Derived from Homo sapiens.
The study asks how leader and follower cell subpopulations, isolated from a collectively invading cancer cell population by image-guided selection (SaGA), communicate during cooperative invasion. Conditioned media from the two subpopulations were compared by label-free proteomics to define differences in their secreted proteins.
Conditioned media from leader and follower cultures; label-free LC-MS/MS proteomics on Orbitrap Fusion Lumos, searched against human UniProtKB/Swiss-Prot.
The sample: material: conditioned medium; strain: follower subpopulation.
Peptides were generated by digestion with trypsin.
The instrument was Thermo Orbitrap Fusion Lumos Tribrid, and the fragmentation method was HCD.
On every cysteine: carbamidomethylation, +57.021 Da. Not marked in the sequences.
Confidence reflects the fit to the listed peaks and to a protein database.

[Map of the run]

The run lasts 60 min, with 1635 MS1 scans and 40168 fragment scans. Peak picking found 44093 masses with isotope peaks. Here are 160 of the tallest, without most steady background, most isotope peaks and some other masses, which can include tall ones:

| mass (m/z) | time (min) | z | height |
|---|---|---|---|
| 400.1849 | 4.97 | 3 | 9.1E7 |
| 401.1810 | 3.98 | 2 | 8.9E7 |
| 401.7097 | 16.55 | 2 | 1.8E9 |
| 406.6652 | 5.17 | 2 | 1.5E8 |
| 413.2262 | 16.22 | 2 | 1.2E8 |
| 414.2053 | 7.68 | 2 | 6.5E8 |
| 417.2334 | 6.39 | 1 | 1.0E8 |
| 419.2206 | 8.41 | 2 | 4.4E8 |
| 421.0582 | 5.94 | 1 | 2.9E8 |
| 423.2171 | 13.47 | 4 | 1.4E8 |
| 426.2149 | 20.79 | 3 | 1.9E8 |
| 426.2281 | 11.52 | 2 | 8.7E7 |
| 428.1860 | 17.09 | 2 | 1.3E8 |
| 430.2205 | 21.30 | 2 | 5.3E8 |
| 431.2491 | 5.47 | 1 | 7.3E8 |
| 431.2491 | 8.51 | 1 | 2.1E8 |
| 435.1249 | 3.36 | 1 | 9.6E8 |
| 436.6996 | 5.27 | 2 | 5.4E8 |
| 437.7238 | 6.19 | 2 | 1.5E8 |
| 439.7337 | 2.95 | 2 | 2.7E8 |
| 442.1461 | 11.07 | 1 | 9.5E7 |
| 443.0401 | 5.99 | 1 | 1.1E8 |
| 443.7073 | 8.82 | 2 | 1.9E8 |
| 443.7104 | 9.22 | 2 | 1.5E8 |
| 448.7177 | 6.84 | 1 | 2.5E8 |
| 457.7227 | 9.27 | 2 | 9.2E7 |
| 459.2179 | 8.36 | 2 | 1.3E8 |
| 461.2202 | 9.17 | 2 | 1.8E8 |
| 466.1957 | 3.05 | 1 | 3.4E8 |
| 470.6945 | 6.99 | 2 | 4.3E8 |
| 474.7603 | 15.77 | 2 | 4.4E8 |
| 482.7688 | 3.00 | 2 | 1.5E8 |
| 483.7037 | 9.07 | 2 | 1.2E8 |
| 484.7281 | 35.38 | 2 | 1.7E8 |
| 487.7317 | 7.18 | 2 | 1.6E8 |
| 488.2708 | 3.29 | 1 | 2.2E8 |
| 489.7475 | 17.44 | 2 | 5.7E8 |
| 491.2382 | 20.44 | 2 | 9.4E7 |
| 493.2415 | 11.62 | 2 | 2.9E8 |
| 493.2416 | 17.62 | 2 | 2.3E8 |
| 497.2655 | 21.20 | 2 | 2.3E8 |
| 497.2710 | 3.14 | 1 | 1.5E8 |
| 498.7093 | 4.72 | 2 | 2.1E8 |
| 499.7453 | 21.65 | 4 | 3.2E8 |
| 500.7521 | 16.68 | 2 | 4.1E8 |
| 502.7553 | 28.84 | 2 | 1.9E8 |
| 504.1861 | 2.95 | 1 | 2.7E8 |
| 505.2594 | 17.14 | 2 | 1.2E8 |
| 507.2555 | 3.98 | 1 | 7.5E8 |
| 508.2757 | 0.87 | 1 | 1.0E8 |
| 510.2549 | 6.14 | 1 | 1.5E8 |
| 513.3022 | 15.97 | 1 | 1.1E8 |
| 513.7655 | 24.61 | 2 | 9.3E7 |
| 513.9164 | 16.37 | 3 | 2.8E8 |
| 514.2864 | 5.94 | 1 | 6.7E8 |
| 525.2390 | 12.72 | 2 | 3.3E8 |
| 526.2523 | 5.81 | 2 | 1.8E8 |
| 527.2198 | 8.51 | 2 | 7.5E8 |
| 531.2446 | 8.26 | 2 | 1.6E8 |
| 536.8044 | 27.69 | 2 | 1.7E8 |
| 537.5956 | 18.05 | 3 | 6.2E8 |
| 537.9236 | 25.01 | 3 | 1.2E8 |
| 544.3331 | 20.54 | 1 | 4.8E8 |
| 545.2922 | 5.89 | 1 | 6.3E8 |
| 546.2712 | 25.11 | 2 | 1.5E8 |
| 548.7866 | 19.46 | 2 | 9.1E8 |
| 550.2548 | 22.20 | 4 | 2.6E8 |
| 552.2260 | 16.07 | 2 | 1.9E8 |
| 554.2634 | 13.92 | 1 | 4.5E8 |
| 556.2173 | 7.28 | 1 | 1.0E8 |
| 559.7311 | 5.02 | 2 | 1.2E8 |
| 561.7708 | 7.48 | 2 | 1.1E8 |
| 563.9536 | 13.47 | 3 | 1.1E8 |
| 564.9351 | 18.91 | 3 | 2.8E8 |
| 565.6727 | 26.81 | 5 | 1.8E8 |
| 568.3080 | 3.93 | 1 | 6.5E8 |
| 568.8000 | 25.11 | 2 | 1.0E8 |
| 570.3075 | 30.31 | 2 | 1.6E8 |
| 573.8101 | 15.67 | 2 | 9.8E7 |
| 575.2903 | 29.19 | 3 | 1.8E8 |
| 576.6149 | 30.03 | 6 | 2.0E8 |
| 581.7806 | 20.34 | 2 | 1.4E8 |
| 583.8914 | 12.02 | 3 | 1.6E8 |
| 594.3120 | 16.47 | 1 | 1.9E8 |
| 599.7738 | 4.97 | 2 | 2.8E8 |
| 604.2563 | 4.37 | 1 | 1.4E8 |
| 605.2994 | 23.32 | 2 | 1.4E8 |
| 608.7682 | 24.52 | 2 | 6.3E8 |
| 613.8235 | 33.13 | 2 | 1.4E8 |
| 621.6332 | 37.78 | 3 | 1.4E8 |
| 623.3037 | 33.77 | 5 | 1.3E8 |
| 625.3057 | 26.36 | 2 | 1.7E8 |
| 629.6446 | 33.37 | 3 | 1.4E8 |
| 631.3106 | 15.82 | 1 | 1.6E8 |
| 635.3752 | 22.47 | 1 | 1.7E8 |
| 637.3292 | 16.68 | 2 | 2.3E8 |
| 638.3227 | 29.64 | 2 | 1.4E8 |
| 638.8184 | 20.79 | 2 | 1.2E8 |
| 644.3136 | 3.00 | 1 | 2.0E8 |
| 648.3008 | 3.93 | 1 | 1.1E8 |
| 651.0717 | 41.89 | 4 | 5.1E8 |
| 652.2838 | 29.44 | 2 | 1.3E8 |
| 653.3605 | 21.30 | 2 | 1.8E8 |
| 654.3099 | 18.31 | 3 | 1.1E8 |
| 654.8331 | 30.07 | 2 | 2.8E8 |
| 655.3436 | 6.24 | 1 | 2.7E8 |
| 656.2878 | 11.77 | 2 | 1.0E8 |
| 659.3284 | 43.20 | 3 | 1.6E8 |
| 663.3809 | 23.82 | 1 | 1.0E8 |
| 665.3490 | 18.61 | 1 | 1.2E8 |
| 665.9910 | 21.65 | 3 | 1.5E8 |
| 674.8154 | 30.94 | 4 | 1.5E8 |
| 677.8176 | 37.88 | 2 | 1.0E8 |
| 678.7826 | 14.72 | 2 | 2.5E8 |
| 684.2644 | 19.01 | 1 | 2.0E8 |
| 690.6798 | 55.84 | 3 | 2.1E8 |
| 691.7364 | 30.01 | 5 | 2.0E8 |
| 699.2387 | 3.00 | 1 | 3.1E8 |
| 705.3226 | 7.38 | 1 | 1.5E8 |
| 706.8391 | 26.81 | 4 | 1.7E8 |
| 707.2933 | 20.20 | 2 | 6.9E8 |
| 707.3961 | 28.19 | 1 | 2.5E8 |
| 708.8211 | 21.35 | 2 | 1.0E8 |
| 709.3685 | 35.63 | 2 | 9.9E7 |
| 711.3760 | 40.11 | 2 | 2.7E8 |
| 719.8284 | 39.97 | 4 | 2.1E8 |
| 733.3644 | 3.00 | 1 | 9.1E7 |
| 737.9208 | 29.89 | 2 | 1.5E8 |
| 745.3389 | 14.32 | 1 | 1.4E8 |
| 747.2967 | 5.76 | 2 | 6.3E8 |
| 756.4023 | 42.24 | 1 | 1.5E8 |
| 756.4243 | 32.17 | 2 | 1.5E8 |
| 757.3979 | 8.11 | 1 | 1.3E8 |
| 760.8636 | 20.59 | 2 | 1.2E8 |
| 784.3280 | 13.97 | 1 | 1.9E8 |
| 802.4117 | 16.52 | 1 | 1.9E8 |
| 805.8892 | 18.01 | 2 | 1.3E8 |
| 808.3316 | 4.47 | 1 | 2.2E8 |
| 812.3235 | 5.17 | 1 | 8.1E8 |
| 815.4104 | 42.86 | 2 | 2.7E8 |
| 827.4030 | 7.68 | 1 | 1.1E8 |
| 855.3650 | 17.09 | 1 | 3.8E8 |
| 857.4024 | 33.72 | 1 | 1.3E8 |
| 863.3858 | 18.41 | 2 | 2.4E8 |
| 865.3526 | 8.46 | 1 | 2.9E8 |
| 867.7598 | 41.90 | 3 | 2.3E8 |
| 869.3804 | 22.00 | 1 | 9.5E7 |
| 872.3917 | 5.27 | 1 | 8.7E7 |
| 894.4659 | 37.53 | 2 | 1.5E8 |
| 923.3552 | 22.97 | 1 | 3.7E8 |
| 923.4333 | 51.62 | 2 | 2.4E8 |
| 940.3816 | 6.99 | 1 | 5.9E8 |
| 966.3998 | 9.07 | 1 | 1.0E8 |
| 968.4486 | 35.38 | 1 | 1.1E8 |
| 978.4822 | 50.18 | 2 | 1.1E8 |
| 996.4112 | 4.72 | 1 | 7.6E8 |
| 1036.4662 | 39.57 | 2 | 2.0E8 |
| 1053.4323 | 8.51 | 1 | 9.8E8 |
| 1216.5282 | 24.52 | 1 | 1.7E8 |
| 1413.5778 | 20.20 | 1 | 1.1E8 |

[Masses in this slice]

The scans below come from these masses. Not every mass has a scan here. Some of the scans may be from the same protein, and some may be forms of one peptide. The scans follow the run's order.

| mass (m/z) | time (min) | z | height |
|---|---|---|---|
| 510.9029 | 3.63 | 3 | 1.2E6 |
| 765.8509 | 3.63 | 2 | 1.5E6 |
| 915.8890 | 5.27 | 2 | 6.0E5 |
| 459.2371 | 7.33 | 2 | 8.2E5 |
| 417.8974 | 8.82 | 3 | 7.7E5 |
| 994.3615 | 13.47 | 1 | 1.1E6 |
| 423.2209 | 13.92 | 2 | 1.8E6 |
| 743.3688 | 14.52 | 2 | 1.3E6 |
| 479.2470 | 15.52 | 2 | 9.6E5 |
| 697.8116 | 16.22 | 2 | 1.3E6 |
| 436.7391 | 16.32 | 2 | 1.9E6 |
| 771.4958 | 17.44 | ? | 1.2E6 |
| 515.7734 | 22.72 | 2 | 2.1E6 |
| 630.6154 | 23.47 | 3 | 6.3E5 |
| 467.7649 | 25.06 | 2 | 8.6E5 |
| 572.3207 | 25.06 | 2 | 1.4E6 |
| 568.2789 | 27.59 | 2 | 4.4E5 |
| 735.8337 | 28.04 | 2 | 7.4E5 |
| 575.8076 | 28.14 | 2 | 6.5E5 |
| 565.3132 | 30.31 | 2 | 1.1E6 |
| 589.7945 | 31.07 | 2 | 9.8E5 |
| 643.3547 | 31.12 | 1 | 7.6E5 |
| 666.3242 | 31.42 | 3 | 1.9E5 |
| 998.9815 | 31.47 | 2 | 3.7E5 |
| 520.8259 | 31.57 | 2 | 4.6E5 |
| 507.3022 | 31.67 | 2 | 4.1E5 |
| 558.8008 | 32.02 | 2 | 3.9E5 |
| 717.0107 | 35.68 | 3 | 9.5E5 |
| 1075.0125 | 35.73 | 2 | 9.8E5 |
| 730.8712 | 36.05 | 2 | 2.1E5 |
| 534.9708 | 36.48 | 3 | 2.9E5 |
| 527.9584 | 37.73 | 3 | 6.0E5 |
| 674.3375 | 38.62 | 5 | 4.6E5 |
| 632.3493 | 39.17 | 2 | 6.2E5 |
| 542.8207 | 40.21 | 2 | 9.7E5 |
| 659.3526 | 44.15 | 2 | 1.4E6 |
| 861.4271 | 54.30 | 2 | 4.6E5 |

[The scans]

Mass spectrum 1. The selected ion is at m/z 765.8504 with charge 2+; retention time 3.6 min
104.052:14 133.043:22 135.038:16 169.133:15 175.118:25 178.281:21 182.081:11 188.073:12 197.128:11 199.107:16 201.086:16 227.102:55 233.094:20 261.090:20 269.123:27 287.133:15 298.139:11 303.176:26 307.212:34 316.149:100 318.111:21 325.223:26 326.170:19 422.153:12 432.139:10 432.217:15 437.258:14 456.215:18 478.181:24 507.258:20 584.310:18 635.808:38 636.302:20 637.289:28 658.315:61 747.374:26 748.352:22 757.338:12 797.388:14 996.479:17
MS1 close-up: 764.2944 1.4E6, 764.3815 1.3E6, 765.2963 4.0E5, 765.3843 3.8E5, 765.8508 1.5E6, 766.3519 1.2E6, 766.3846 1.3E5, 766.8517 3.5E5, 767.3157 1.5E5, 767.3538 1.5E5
Peptide call: MEGAEAQRPEEAGR - 99%
Annotated peaks:
104.052,immonium M
175.118,y1
233.094,a2
261.090,b2
303.176,y3
318.111,b3
432.217,y4
507.258,y9^2
635.808,y12^2
658.315,y6
757.338,p-NH3^2
797.388,y7-NH3
996.479,y9-NH3

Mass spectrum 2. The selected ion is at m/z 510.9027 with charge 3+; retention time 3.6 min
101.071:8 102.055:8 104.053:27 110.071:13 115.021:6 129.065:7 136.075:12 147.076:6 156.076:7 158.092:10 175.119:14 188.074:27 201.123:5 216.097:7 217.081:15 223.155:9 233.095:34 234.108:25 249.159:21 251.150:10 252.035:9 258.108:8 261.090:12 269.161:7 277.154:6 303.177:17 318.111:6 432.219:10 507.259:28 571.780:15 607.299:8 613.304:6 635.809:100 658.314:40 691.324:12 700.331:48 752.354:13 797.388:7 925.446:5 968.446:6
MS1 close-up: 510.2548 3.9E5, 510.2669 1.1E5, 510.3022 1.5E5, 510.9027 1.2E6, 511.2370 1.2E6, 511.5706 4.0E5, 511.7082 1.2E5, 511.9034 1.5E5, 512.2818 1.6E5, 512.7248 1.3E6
Same neutral mass as scan 1, at another charge and at about the same time. Shared peaks include that scan's b2, b3, y1, y3, y4, y6, y9^2 and y12^2.
Peptide call: MEGAEAQRPEEAGR - 99%
Annotated peaks:
101.071,immonium Q
102.055,immonium E
104.053,immonium M
129.065,int. GA
158.092,y1-NH3
175.119,y1
233.095,a2
258.108,int. EGA
261.090,b2
303.177,y3
318.111,b3
432.219,y4
507.259,y9^2
571.780,y10^2
607.299,y11^2
635.809,y12^2
658.314,y6
691.324,y13-H2O^2
700.331,y13^2
797.388,y7-NH3
925.446,y8-NH3

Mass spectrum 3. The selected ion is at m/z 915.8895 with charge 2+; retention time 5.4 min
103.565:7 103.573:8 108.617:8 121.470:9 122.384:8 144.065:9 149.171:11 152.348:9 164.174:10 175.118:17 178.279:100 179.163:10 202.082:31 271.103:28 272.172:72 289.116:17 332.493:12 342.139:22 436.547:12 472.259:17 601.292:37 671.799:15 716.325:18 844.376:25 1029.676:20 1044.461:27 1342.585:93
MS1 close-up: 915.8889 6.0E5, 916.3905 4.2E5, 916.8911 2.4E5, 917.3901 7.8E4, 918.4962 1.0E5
Peptide call: SNSAEPNSAEQDEAEPR - 99%
Annotated peaks:
175.118,y1
202.082,b2
271.103,b3-H2O
272.172,y2
289.116,b3
342.139,b4-H2O
472.259,y4
601.292,y5
671.799,y12^2
716.325,y6
844.376,y7
1044.461,y9
1342.585,y12

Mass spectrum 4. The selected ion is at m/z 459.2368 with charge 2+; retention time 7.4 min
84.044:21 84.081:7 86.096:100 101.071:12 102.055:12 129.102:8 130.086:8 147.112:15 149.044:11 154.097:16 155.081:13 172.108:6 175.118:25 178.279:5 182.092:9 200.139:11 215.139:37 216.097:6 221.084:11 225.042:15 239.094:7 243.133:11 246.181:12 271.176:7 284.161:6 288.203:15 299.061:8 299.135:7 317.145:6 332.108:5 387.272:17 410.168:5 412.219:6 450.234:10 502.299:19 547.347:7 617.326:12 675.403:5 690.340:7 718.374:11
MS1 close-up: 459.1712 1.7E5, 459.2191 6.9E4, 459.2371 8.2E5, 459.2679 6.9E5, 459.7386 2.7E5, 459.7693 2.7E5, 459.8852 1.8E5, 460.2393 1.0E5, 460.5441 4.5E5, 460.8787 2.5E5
Peptide call: QATDDVLR - 99%
Annotated peaks:
84.044,immonium Q-NH3
86.096,immonium L/I
101.071,a1
172.108,a2
175.118,y1
182.092,b2-H2O
271.176,y2-NH3
288.203,y2
332.108,int. TDD
387.272,y3
450.234,p-H2O^2
502.299,y4
617.326,y5
718.374,y6

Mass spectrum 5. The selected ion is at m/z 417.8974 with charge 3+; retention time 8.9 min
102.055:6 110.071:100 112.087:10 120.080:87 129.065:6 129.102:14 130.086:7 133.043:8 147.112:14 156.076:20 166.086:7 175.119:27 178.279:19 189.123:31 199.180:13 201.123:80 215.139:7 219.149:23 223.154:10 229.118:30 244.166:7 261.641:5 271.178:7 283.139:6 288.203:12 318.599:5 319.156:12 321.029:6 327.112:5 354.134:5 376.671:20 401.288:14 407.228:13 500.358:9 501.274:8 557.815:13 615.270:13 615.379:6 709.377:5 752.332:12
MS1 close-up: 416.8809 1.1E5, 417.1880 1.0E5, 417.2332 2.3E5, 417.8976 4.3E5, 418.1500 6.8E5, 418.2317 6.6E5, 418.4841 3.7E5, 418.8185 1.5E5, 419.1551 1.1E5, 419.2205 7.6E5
Peptide call: HIRDDDVIIR - 99%
Annotated peaks:
110.071,immonium H
112.087,immonium R-NH3
175.119,y1
223.154,a2
261.641,b4^2
271.178,y2-NH3
288.203,y2
319.156,b5^2
376.671,b6^2
401.288,y3
500.358,y4
501.274,y8^2
557.815,y9^2
615.379,y5
752.332,b6

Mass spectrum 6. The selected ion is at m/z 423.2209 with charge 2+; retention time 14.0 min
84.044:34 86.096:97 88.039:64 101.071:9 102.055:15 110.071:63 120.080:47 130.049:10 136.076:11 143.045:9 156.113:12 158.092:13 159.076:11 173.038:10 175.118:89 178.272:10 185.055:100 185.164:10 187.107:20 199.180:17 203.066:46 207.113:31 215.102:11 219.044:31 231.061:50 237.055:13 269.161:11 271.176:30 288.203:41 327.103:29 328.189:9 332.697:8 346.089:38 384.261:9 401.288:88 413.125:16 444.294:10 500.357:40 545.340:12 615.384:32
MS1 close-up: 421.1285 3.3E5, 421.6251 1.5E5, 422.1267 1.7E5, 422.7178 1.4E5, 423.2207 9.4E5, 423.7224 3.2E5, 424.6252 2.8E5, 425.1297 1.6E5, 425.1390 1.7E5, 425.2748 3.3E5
Against scan 5, the neutral mass is about 406.24 Da lighter. Shared peaks include scan 5's y1, y2, y3, y4 and y5. Shifted by that mass: that scan's b6 to 346.089 (b3 here).
Peptide call: DDDVIIR - 99%
Annotated peaks:
86.096,immonium L/I
88.039,a1
158.092,y1-NH3
175.118,y1
187.107,int. DV-CO
203.066,a2
215.102,int. DV
231.061,b2
271.176,y2-NH3
288.203,y2
328.189,int. DVI
346.089,b3
384.261,y3-NH3
401.288,y3
500.357,y4
615.384,y5

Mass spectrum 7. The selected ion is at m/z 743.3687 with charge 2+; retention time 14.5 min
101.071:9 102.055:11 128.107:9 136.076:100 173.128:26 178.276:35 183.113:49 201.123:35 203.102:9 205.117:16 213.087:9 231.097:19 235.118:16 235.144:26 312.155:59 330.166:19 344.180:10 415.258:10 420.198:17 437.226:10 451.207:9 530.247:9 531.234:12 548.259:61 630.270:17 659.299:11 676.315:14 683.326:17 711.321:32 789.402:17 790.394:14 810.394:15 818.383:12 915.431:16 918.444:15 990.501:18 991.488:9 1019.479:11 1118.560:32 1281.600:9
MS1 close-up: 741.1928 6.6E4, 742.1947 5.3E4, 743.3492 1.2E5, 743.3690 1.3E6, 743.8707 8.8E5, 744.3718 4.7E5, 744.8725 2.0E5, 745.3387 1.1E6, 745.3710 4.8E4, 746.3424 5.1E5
Peptide call: VTEIQPHGGAQYVS - 99%
Annotated peaks:
101.071,immonium Q
102.055,immonium E
136.076,immonium Y
173.128,a2
183.113,b2-H2O
201.123,b2
203.102,int. TE-CO
205.117,y2
213.087,int. TE-H2O
231.097,int. TE
235.118,int. PH
312.155,b3-H2O
330.166,b3
344.180,int. TEI
420.198,int. QPHG
548.259,int. PHGGAQ
818.383,y8
915.431,y9
990.501,b10
1118.560,b11

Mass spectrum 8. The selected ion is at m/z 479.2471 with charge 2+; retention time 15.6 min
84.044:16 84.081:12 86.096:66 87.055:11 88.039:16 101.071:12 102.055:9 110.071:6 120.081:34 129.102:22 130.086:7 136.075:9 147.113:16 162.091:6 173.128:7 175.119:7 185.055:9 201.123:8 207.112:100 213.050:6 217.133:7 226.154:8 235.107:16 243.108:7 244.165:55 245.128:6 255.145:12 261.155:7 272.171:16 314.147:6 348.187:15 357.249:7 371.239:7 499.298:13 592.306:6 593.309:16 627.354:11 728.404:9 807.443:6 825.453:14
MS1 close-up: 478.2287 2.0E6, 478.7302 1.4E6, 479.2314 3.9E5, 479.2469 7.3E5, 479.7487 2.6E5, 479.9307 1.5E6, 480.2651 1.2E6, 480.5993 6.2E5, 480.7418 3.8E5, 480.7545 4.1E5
Peptide call: DNEELLPK - 98%
Annotated peaks:
84.044,immonium E-H2O
84.081,immonium K-NH3
86.096,immonium L/I
87.055,immonium N
88.039,a1
102.055,immonium E
129.102,y1-H2O
130.086,y1-NH3
147.113,y1
213.050,b2-NH3
226.154,y2-H2O
244.165,y2
357.249,y3
728.404,y6

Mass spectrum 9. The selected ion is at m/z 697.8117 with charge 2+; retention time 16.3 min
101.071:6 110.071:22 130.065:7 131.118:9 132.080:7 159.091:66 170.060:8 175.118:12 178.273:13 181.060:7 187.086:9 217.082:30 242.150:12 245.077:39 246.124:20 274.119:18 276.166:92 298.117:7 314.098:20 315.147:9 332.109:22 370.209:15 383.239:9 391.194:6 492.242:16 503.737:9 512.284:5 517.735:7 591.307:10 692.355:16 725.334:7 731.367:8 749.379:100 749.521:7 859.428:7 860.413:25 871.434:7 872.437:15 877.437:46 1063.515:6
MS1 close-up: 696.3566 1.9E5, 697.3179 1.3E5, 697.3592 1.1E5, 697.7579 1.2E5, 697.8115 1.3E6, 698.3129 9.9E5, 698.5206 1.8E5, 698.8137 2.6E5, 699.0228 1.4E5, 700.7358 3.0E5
Peptide call: DESWQGTVTDTR - 99%
Annotated peaks:
101.071,immonium Q
159.091,immonium W
175.118,y1
217.082,a2
245.077,b2
246.124,int. SW-CO
274.119,int. SW
276.166,y2
314.098,b3-H2O
315.147,int. WQ
332.109,b3
391.194,y3
492.242,y4
591.307,y5
692.355,y6
731.367,y7-H2O
749.379,y7
859.428,y8-H2O
860.413,y8-NH3
877.437,y8
1063.515,y9

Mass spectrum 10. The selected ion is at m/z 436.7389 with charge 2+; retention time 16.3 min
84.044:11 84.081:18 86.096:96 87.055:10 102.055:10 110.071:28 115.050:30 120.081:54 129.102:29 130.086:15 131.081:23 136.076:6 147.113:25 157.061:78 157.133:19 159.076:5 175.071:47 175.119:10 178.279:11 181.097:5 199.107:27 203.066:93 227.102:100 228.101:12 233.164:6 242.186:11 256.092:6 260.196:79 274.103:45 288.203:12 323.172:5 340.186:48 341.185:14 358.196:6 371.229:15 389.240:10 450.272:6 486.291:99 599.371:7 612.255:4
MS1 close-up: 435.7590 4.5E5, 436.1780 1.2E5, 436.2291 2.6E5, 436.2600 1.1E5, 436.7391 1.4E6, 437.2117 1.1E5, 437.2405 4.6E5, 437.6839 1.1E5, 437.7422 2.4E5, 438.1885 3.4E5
Peptide call: SDAIPELK - 99%
Annotated peaks:
84.044,immonium E-H2O
84.081,immonium K-NH3
86.096,immonium L/I
102.055,immonium E
129.102,y1-H2O
130.086,y1-NH3
147.113,y1
175.071,a2
199.107,int. PE-CO
203.066,b2
227.102,int. PE
242.186,y2-H2O
256.092,b3-H2O
260.196,y2
274.103,b3
340.186,int. IPE
371.229,y3-H2O
389.240,y3
486.291,y4
599.371,y5

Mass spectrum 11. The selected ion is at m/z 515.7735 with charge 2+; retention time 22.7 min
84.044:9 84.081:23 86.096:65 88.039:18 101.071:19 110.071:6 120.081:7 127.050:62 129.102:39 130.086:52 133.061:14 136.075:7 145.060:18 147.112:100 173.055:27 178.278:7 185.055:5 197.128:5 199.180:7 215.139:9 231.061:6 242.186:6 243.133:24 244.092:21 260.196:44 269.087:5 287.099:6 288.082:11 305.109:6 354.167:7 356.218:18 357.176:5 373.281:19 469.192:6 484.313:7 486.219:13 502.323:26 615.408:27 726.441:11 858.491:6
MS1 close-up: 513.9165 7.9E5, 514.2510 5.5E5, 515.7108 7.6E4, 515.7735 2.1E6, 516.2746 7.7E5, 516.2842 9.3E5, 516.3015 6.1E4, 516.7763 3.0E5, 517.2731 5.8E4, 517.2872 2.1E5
Peptide call: GDDQLELIK - 99%
Annotated peaks:
84.044,immonium E-H2O
84.081,immonium K-NH3
86.096,immonium L/I
88.039,immonium D
101.071,immonium Q
129.102,y1-H2O
130.086,y1-NH3
145.060,a2
147.112,y1
173.055,b2
215.139,int. LE-CO
231.061,int. DD
242.186,y2-H2O
243.133,int. LE
244.092,int. DQ
260.196,y2
288.082,b3
356.218,int. LEL
357.176,int. DQL
373.281,y3
484.313,y4-H2O
486.219,int. DQLE
502.323,y4
615.408,y5
726.441,y6-NH3
858.491,y7

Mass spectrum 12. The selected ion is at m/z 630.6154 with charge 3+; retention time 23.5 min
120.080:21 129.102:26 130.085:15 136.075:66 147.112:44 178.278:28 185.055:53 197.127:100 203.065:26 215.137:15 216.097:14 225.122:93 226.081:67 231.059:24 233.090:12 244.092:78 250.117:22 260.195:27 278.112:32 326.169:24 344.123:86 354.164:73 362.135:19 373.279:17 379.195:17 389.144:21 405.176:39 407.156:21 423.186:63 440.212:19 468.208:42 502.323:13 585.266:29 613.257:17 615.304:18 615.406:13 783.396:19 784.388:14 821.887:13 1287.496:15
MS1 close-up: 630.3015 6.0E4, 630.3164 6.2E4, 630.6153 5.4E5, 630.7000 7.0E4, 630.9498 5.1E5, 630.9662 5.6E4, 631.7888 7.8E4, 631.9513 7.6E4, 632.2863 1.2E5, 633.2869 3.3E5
Relative to scan 11, this peptide measures about 859.29 Da heavier. Recurring here: that scan's y1, y2, y3, y4 and y5.
Peptide call: DDDNEDRGDDQLELIK - 90%
Annotated peaks:
129.102,y1-H2O
130.085,y1-NH3
147.112,y1
203.065,a2
231.059,b2
260.195,y2
373.279,y3
502.323,y4
615.406,y5

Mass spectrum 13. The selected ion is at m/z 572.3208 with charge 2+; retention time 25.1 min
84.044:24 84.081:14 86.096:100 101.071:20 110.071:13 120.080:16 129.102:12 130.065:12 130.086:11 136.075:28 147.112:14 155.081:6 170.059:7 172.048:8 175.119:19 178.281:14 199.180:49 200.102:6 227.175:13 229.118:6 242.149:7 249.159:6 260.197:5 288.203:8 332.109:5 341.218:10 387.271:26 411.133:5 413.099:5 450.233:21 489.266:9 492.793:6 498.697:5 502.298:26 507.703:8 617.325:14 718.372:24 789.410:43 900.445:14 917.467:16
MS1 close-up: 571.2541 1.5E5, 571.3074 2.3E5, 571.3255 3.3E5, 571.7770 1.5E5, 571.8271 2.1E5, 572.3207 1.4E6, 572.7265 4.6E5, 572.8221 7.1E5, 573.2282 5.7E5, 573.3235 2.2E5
Compared with scan 4, this peptide measures about 226.17 Da heavier. Shared peaks include that scan's y1, y2, y3, y4, y5 and y6.
Peptide call: LLQATDDVLR - 99%
Annotated peaks:
84.044,immonium Q-NH3
86.096,immonium L/I
101.071,immonium Q
175.119,y1
199.180,a2
200.102,int. QA
227.175,b2
242.149,int. LQ
288.203,y2
332.109,int. TDD
387.271,y3
450.233,y8-H2O^2
502.298,y4
617.325,y5
718.372,y6
789.410,y7
900.445,y8-NH3
917.467,y8

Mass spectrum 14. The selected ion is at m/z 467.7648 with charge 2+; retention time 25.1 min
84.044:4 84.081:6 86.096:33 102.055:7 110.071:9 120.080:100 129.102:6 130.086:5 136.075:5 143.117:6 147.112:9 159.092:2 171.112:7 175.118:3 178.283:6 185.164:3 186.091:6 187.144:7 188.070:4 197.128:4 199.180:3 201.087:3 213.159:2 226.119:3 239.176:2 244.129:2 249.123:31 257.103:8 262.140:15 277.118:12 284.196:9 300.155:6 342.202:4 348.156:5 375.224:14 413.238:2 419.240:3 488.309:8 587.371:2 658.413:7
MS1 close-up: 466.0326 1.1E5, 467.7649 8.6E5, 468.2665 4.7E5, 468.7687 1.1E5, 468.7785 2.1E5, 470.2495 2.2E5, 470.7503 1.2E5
Peptide call: FEAVILDK - 99%
Annotated peaks:
84.044,immonium E-H2O
84.081,immonium K-NH3
86.096,immonium L/I
102.055,immonium E
120.080,immonium F
129.102,y1-H2O
130.086,y1-NH3
143.117,int. AV-CO
147.112,y1
171.112,int. AV
185.164,int. VI-CO
201.087,int. EA
213.159,int. VI
244.129,y2-H2O
249.123,a2
262.140,y2
277.118,b2
284.196,int. AVI
300.155,int. EAV
342.202,int. ILD
348.156,b3
375.224,y3
413.238,int. EAVI
488.309,y4
587.371,y5
658.413,y6

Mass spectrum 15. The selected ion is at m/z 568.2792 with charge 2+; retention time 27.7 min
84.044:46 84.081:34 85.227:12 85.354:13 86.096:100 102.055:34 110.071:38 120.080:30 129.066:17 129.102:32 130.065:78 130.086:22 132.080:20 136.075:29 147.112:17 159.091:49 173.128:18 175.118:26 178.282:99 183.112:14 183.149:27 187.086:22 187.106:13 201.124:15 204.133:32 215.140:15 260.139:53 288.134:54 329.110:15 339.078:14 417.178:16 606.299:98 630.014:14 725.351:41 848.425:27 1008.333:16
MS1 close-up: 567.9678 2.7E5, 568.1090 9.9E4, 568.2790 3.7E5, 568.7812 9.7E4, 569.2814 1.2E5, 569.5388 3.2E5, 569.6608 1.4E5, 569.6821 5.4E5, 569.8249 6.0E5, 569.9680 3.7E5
Peptide call: TWELPGGYGR - 60%; or other - 40%
Annotated peaks:
84.044,immonium E-H2O
86.096,immonium L/I
102.055,immonium E
136.075,immonium Y
159.091,immonium W
175.118,y1
260.139,a2
288.134,b2
417.178,b3
606.299,y6
848.425,y8

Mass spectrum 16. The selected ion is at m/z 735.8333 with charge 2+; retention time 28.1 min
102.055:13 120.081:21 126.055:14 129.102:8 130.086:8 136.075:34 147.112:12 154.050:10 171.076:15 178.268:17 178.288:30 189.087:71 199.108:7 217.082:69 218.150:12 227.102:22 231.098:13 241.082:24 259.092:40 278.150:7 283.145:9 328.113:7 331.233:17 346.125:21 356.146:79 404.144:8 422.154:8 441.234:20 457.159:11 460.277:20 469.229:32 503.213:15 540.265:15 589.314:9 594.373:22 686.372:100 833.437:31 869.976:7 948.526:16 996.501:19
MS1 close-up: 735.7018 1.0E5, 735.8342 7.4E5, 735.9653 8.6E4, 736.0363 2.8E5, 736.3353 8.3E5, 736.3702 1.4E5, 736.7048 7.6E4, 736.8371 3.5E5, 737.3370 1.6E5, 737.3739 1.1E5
Peptide call: SEEEYFPEEIAK - 99%
Annotated peaks:
102.055,immonium E
120.081,immonium F
129.102,y1-H2O
130.086,y1-NH3
136.075,immonium Y
147.112,y1
189.087,a2
199.108,int. PE-CO
217.082,b2
218.150,y2
227.102,int. PE
231.098,int. EE-CO
241.082,int. EE-H2O
259.092,int. EE
328.113,b3-H2O
331.233,y3
346.125,b3
356.146,int. PEE
404.144,int. EEY-H2O
422.154,int. EEY
457.159,b4-H2O
460.277,y4
469.229,int. PEEI
503.213,int. FPEE
540.265,int. PEEIA
589.314,y5
686.372,y6
833.437,y7
996.501,y8

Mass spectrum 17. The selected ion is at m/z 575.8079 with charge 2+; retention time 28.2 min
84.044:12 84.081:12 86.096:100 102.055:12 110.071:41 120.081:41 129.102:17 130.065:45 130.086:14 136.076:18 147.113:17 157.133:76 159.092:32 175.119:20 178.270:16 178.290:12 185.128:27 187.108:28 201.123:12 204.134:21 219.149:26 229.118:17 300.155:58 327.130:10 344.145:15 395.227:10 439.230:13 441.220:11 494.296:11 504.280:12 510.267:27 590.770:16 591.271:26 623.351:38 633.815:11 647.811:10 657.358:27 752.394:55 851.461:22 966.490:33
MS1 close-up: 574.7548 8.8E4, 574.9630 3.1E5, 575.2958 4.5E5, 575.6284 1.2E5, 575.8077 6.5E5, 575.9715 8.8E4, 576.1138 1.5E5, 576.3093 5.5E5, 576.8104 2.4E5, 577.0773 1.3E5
Peptide call: ALDVEIATYR - 99%
Annotated peaks:
84.044,immonium E-H2O
86.096,immonium L/I
102.055,immonium E
136.076,immonium Y
157.133,a2
175.119,y1
185.128,b2
201.123,int. LD-CO
229.118,int. LD
300.155,b3
344.145,int. DVE
439.230,y3
510.267,y4
623.351,y5
752.394,y6
851.461,y7
966.490,y8

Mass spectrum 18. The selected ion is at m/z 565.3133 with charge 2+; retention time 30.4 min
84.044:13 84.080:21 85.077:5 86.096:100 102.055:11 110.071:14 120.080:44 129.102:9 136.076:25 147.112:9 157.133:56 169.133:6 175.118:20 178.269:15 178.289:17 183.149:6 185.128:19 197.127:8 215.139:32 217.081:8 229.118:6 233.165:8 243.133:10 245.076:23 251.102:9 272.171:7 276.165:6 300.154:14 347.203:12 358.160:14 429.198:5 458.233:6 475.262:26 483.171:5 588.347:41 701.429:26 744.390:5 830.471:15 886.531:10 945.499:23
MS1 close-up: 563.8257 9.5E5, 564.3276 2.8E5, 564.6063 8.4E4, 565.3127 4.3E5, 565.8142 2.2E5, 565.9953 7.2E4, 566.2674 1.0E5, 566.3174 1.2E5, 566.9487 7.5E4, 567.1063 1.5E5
Peptide call: ALDELLQATR - 99%
Annotated peaks:
84.044,immonium E-H2O
86.096,immonium L/I
102.055,immonium E
157.133,a2
175.118,y1
185.128,b2
215.139,int. EL-CO
217.081,int. DE-CO
229.118,int. LD
243.133,int. EL
245.076,int. DE
276.165,y2
300.154,b3
347.203,y3
358.160,int. LDE
429.198,b4
458.233,y4-NH3
475.262,y4
588.347,y5
701.429,y6
830.471,y7
945.499,y8

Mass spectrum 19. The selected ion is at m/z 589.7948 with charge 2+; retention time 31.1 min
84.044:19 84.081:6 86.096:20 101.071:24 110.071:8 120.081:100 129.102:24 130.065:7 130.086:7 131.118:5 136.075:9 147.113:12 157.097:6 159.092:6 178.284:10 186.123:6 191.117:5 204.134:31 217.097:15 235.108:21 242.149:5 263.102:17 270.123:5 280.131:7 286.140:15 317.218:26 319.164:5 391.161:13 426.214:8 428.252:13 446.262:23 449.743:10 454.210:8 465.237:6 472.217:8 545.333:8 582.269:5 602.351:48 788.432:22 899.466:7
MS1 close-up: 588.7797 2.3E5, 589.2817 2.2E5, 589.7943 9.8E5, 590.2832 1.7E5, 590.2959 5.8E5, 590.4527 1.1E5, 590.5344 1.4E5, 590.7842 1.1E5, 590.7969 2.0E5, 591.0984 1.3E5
Peptide call: FDQWGVELGK - 99%
Annotated peaks:
84.044,immonium E-H2O
84.081,immonium K-NH3
86.096,immonium L/I
101.071,immonium Q
120.081,immonium F
129.102,y1-H2O
130.086,y1-NH3
147.113,y1
157.097,int. GV
159.092,immonium W
186.123,y2-H2O
204.134,y2
235.108,a2
263.102,b2
286.140,int. GVE
317.218,y3
391.161,b3
428.252,y4-H2O
446.262,y4
449.743,y8-H2O^2
472.217,int. WGVE
545.333,y5
602.351,y6
788.432,y7
899.466,y8-NH3

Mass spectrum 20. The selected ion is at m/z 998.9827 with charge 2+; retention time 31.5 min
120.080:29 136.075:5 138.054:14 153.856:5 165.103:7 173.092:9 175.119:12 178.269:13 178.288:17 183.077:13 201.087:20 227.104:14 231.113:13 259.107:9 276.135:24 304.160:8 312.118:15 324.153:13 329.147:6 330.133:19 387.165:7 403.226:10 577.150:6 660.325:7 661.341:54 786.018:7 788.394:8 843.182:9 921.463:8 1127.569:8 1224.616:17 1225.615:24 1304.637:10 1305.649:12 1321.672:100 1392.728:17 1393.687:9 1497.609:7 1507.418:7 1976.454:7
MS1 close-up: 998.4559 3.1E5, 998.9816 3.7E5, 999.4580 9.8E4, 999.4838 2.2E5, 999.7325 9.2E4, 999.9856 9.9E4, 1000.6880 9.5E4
Peptide call: EAEFQAPPEPIQQEVER - 99%
Annotated peaks:
120.080,immonium F
173.092,a2
175.119,y1
183.077,b2-H2O
201.087,b2
227.104,int. PE
276.135,int. FQ
304.160,y2
312.118,b3-H2O
324.153,int. PPE
330.133,b3
403.226,y3
660.325,y5
661.341,y11^2
788.394,y6
1127.569,y9
1224.616,y10
1225.615,y10 iso1
1304.637,y11-NH3
1305.649,y11-NH3 iso1
1321.672,y11
1392.728,y12

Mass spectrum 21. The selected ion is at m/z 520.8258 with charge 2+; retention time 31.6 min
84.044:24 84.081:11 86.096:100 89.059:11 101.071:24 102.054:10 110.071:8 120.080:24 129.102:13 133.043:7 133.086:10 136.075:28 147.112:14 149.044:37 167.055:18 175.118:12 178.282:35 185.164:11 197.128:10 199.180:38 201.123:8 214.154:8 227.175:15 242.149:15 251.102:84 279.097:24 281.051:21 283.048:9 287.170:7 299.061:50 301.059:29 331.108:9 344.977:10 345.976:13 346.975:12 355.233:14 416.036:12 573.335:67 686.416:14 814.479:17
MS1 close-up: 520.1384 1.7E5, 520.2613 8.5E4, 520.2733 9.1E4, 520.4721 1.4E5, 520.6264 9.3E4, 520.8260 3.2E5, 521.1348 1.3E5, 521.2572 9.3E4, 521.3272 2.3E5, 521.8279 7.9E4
Peptide call: LLQIPSTIR - 98%
Annotated peaks:
84.044,immonium Q-NH3
86.096,immonium L/I
101.071,immonium Q
175.118,y1
199.180,a2
227.175,b2
287.170,y5^2
355.233,b3
573.335,y5
686.416,y6
814.479,y7

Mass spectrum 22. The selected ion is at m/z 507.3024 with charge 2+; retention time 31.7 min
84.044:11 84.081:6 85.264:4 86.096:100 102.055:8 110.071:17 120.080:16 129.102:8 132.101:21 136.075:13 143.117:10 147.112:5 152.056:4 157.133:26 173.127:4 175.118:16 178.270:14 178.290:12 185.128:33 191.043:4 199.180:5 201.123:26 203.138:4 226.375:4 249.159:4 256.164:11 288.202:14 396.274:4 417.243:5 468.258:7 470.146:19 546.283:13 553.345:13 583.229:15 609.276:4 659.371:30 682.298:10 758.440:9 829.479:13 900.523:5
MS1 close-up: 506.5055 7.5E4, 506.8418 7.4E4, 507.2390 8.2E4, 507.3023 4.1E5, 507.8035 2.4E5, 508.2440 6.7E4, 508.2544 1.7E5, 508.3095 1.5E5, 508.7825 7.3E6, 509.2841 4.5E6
Peptide call: LAAVLEELR - 99%
Annotated peaks:
84.044,immonium E-H2O
86.096,immonium L/I
102.055,immonium E
157.133,a2
175.118,y1
185.128,b2
256.164,b3
288.202,y2
417.243,y3
546.283,y4
659.371,y5
758.440,y6
829.479,y7
900.523,y8

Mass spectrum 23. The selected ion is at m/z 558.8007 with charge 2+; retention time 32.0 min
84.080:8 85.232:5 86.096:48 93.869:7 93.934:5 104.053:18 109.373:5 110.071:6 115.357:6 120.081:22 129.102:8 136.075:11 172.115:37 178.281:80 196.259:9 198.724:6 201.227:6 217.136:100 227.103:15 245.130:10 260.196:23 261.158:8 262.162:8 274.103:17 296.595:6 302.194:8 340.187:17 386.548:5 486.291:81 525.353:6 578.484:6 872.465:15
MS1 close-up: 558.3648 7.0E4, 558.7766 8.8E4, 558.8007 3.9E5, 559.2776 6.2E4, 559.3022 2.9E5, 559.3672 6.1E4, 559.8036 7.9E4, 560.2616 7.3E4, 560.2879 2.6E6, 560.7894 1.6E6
Peptide call: MISDAIPELK - 90%
Annotated peaks:
84.080,immonium K-NH3
86.096,immonium L/I
104.053,immonium M
129.102,y1-H2O
217.136,a2
227.103,int. PE
245.130,b2
260.196,y2
274.103,int. SDA
340.187,int. IPE
486.291,y4
872.465,y8

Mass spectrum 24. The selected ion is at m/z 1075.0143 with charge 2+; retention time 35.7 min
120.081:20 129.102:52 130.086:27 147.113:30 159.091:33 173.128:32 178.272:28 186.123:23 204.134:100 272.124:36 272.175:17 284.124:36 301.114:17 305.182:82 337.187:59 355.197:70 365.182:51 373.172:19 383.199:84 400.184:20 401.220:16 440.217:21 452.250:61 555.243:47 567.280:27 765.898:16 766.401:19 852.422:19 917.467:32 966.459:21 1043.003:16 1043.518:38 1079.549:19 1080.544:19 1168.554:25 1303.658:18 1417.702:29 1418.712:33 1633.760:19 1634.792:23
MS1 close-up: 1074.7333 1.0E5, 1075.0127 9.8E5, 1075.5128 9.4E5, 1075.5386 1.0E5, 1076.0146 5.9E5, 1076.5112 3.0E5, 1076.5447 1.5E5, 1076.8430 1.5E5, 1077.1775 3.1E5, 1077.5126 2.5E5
Peptide call: [-17.0265]-QATVGDINTERPGM[+15.9949]LDFTGK - 98%
Annotated peaks:
120.081,immonium F
129.102,y1-H2O
130.086,y1-NH3
147.113,y1
186.123,y2-H2O
204.134,y2
272.124,int. VGD
284.124,b3
305.182,y3
355.197,a4
365.182,b4-H2O
373.172,int. TVGD
383.199,b4
400.184,int. GDIN
440.217,b5
452.250,y4
555.243,b6
567.280,y5
917.467,y9-CH4SO
1168.554,b11
1303.658,y12-CH4SO
1417.702,y13-CH4SO
1418.712,y13-CH4SO iso1

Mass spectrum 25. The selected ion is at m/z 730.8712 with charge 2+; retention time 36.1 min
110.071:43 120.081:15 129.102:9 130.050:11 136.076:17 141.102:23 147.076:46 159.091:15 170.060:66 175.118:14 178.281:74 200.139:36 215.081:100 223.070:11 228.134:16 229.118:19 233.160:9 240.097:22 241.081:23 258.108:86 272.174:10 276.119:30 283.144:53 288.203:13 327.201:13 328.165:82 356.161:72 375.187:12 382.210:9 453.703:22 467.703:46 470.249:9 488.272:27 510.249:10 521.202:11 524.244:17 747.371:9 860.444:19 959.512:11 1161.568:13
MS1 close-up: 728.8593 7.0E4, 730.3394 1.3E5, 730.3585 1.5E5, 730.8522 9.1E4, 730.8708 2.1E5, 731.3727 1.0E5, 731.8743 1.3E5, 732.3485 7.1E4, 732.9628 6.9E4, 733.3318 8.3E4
Peptide call: IWDSVLSNEEIR - 90%
Annotated peaks:
159.091,immonium W
175.118,y1
272.174,a2
288.203,y2
860.444,y7
959.512,y8
1161.568,y10

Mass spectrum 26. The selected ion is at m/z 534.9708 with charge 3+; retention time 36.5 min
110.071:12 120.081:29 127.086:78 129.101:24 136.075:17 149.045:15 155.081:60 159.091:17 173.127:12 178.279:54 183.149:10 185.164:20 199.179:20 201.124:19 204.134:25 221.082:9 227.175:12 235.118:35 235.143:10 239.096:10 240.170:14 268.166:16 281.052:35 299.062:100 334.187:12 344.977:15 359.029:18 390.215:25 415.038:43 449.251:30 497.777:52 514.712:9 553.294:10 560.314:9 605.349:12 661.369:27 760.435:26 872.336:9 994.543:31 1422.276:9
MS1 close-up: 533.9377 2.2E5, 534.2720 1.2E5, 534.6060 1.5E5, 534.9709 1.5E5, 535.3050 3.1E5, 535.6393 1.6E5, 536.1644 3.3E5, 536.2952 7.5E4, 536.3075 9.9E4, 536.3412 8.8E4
Peptide call: GPIIVEPHVTAVWGK - 99%
Annotated peaks:
110.071,immonium H
127.086,a2
129.101,y1-H2O
155.081,b2
159.091,immonium W
173.127,int. VT-CO
199.179,int. II-CO
201.124,int. VT
204.134,y2
227.175,int. II
235.118,int. PH
240.170,a3
268.166,b3
334.187,int. PHV
390.215,y3
449.251,y8^2
497.777,y9^2
553.294,y10-H2O^2
560.314,y5
661.369,y6
760.435,y7
994.543,y9

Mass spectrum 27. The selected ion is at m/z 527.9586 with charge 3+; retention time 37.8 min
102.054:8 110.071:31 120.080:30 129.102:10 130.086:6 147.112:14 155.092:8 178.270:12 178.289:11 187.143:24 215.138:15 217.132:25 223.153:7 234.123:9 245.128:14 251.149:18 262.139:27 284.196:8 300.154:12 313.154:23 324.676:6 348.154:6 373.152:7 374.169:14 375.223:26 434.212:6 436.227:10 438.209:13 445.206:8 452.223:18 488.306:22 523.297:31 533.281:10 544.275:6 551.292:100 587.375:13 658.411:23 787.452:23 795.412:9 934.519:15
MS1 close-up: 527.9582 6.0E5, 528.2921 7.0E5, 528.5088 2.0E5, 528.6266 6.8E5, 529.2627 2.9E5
Compared with scan 14, the neutral mass is about 647.34 Da heavier. Recurring here: that scan's y1, y2, y3, y4, y5 and y6.
Peptide call: LHGSGVPFEAVILDK - 99%
Annotated peaks:
102.054,immonium E
110.071,immonium H
120.080,immonium F
129.102,y1-H2O
130.086,y1-NH3
147.112,y1
217.132,int. PF-CO
223.153,a2
245.128,int. PF
251.149,b2
262.139,y2
284.196,int. AVI
300.154,int. EAV
324.676,b7^2
348.154,int. FEA
374.169,int. PFE
375.223,y3
434.212,b5-H2O
445.206,int. PFEA
452.223,b5
488.306,y4
523.297,a6
533.281,b6-H2O
544.275,int. PFEAV
551.292,b6
587.375,y5
658.411,y6
787.452,y7
795.412,b8
934.519,y8

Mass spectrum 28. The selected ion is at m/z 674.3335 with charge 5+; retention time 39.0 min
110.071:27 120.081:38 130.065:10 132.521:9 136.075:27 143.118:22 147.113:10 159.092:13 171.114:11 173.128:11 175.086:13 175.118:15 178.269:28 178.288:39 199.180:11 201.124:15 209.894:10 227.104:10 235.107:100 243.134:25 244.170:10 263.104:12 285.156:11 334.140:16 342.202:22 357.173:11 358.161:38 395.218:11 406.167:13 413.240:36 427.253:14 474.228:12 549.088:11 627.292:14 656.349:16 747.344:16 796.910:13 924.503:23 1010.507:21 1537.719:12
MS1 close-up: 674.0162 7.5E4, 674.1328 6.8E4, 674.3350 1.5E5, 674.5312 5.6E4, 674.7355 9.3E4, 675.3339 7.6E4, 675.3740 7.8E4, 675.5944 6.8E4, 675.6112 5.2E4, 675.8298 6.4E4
Peptide call: unknown

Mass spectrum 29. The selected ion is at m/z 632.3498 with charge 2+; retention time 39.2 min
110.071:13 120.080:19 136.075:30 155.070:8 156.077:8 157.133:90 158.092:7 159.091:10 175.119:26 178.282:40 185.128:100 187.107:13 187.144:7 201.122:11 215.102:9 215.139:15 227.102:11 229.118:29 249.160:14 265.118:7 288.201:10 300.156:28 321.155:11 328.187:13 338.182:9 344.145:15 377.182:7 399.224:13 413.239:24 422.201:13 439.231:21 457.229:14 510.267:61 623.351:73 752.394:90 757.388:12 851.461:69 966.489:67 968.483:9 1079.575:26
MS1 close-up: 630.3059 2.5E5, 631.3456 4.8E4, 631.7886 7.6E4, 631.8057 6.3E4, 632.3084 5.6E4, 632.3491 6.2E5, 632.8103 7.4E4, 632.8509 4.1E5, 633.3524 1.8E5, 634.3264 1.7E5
Compared with scan 17, this peptide measures about 113.08 Da heavier. The peaks in common include scan 17's y1, y3, y4, y5, y6, y7 and y8. Shifted by that mass: that scan's b3 to 413.239 (b4 here).
Peptide call: LALDVEIATYR - 99%
Annotated peaks:
136.075,immonium Y
157.133,a2
158.092,y1-NH3
175.119,y1
185.128,b2
187.107,int. DV-CO
201.122,int. LD-CO
215.102,int. DV
229.118,int. LD
265.118,int. TY
300.156,int. ALD
321.155,y2-NH3
328.187,int. LDV
338.182,y2
344.145,int. DVE
399.224,int. ALDV
413.239,b4
422.201,y3-NH3
439.231,y3
457.229,int. LDVE
510.267,y4
623.351,y5
752.394,y6
851.461,y7
966.489,y8
1079.575,y9

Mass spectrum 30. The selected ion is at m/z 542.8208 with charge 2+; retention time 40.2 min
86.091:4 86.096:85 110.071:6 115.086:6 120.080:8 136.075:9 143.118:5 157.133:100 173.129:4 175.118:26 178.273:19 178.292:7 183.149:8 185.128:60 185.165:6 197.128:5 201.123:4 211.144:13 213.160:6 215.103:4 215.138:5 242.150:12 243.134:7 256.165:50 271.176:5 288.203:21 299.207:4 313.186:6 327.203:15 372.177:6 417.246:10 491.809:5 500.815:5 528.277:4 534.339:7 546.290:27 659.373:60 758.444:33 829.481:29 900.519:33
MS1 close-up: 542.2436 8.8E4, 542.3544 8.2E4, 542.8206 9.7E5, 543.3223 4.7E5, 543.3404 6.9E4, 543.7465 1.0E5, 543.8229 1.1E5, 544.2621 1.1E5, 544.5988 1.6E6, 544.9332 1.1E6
Against scan 22, the neutral mass is about 71.04 Da heavier. Shared peaks include scan 22's y1, y2, y3, y4, y5, y6, y7 and y8. Moved by the same mass: scan 22's b2 to 256.165 (b3 here), b3 to 327.203 (b4 here).
Peptide call: ALAAVLEELR - 99%
Annotated peaks:
86.096,immonium L/I
157.133,a2
175.118,y1
185.128,b2
185.165,int. VL-CO
213.160,int. VL
215.138,int. LE-CO
242.150,int. AAV
243.134,int. LE
256.165,b3
271.176,y2-NH3
288.203,y2
299.207,a4
327.203,b4
372.177,int. LEE
417.246,y3
528.277,y4-H2O
546.290,y4
659.373,y5
758.444,y6
829.481,y7
900.519,y8

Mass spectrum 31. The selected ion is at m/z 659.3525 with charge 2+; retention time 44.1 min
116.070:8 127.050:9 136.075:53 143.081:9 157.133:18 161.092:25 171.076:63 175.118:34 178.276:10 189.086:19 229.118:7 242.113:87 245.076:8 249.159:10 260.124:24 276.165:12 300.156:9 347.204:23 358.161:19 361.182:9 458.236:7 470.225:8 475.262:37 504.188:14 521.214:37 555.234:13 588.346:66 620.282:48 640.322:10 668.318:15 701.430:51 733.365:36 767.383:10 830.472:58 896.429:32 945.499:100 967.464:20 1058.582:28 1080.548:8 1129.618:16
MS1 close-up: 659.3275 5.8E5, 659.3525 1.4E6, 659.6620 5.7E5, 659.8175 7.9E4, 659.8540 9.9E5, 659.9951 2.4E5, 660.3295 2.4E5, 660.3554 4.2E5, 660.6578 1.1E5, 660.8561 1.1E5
Against scan 18, the neutral mass is about 188.08 Da heavier. The peaks in common include scan 18's y1, y2, y3, y4, y5, y6, y7 and y8.
Peptide call: TSALDELLQATR - 99%
Annotated peaks:
161.092,a2
171.076,b2-H2O
175.118,y1
189.086,b2
229.118,int. LD
242.113,b3-H2O
245.076,int. DE
260.124,b3
276.165,y2
300.156,int. ALD
347.204,y3
358.161,int. LDE
458.236,y4-NH3
470.225,b5-H2O
475.262,y4
588.346,y5
701.430,y6
830.472,y7
945.499,y8
1058.582,y9
1129.618,y10

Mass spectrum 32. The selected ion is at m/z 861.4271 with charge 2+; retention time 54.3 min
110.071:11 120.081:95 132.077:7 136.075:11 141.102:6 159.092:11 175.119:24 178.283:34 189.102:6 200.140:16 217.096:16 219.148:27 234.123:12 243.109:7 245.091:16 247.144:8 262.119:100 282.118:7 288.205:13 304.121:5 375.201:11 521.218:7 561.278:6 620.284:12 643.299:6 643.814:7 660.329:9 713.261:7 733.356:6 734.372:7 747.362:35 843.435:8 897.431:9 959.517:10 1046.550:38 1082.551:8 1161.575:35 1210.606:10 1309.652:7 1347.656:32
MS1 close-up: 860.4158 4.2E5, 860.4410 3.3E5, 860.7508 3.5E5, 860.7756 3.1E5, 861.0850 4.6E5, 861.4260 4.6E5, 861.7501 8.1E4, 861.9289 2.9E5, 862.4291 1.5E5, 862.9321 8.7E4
Compared with scan 25, this peptide measures about 261.11 Da heavier. Shared peaks include scan 25's y1, y2, y8 and y10.
Peptide call: FNIWDSVLSNEEIR - 99%
Annotated peaks:
120.081,immonium F
159.092,immonium W
175.119,y1
234.123,a2
245.091,b2-NH3
262.119,b2
288.205,y2
375.201,b3
561.278,b4
643.299,y5-NH3
660.329,y5
747.362,y6
959.517,y8
1046.550,y9
1161.575,y10
1347.656,y11

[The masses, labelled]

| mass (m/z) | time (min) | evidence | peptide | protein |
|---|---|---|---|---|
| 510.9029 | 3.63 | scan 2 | MEGAEAQRPEEAGR | PTX3 |
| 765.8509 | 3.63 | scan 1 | MEGAEAQRPEEAGR | PTX3 |
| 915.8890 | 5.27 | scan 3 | SNSAEPNSAEQDEAEPR | OLFML2A |
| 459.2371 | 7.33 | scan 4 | QATDDVLR | PTX3 |
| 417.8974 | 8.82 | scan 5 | HIRDDDVIIR | ADAM17 |
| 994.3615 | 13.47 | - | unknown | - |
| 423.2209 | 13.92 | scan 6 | DDDVIIR | ADAM17 |
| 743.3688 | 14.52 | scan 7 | VTEIQPHGGAQYVS | PTX3 |
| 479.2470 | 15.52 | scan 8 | DNEELLPK | ADAM17 |
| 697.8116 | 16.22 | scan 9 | DESWQGTVTDTR | CLSTN3 |
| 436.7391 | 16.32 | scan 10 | SDAIPELK | MDH2 |
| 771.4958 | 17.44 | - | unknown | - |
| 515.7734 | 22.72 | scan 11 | GDDQLELIK | HNRNPC (or a close relative) |
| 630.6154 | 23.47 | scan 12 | DDDNEDRGDDQLELIK | HNRNPC |
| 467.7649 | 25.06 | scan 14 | FEAVILDK | CLSTN3 |
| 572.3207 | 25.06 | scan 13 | LLQATDDVLR | PTX3 |
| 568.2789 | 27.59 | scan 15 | TWELPGGYGR (uncertain) | MBTPS1, if the peptide is right |
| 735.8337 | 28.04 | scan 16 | SEEEYFPEEIAK | MBTPS1 |
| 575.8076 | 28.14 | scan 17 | ALDVEIATYR | KRT2 (or a close relative), a contaminant |
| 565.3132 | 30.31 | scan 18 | ALDELLQATR | PTX3 |
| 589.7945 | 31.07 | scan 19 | FDQWGVELGK | GPI |
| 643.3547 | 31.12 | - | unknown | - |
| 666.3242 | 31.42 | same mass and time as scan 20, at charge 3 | EAEFQAPPEPIQQEVER | GOLIM4 |
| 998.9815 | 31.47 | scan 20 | EAEFQAPPEPIQQEVER | GOLIM4 |
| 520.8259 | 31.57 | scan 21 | LLQIPSTIR | EXT1 |
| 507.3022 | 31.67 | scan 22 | LAAVLEELR | PTX3 |
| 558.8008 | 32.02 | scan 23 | MISDAIPELK | MDH2 |
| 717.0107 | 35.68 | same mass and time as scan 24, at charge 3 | [-17.0265]-QATVGDINTERPGM[+15.9949]LDFTGK | DBI |
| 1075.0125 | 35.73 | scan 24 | [-17.0265]-QATVGDINTERPGM[+15.9949]LDFTGK | DBI |
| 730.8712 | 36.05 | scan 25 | IWDSVLSNEEIR | PTX3 |
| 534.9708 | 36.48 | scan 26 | GPIIVEPHVTAVWGK | NECTIN3 |
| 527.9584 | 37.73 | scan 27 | LHGSGVPFEAVILDK | CLSTN3 |
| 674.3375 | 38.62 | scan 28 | unknown | - |
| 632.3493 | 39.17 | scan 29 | LALDVEIATYR | KRT2 (or a close relative), a contaminant |
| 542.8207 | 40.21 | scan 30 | ALAAVLEELR | PTX3 |
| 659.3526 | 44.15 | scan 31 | TSALDELLQATR | PTX3 |
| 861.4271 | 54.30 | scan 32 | FNIWDSVLSNEEIR | PTX3 |

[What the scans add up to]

- Scans 1, 2, 4, 7, 13, 18, 22, 25, 30, 31 and 32: 10 peptides of Pentraxin-related protein PTX3 (PTX3, P26022). These scans cover residues 73-82, 114-125, 134-157, 336-349 and 368-381 of its 381 residues.
- Scans 5, 6 and 8: 3 peptides of Disintegrin and metalloproteinase domain-containing protein 17 (ADAM17, P78536). These scans cover residues 130-139 and 190-197 of its 824 residues.
- Scans 9, 14 and 27: 3 peptides of Calsyntenin-3 (CLSTN3, Q9BQT9). These scans cover residues 70-84 and 685-696 of its 956 residues.
- Scans 10 and 23: 2 peptides of Malate dehydrogenase, mitochondrial (MDH2, P40926). These scans cover residues 315-324 of its 338 residues.
- Scans 11 and 12: 2 peptides of Heterogeneous nuclear ribonucleoproteins C1/C2 (HNRNPC, P07910). These scans cover residues 269-284 of its 306 residues. 1 of the peptides could also come from a close relative.
- Scans 17 and 29: 2 peptides of Keratin, type II cytoskeletal 2 epidermal (KRT2, P35908), a common contaminant. These scans cover residues 471-481 of its 639 residues. Each could also come from a close relative.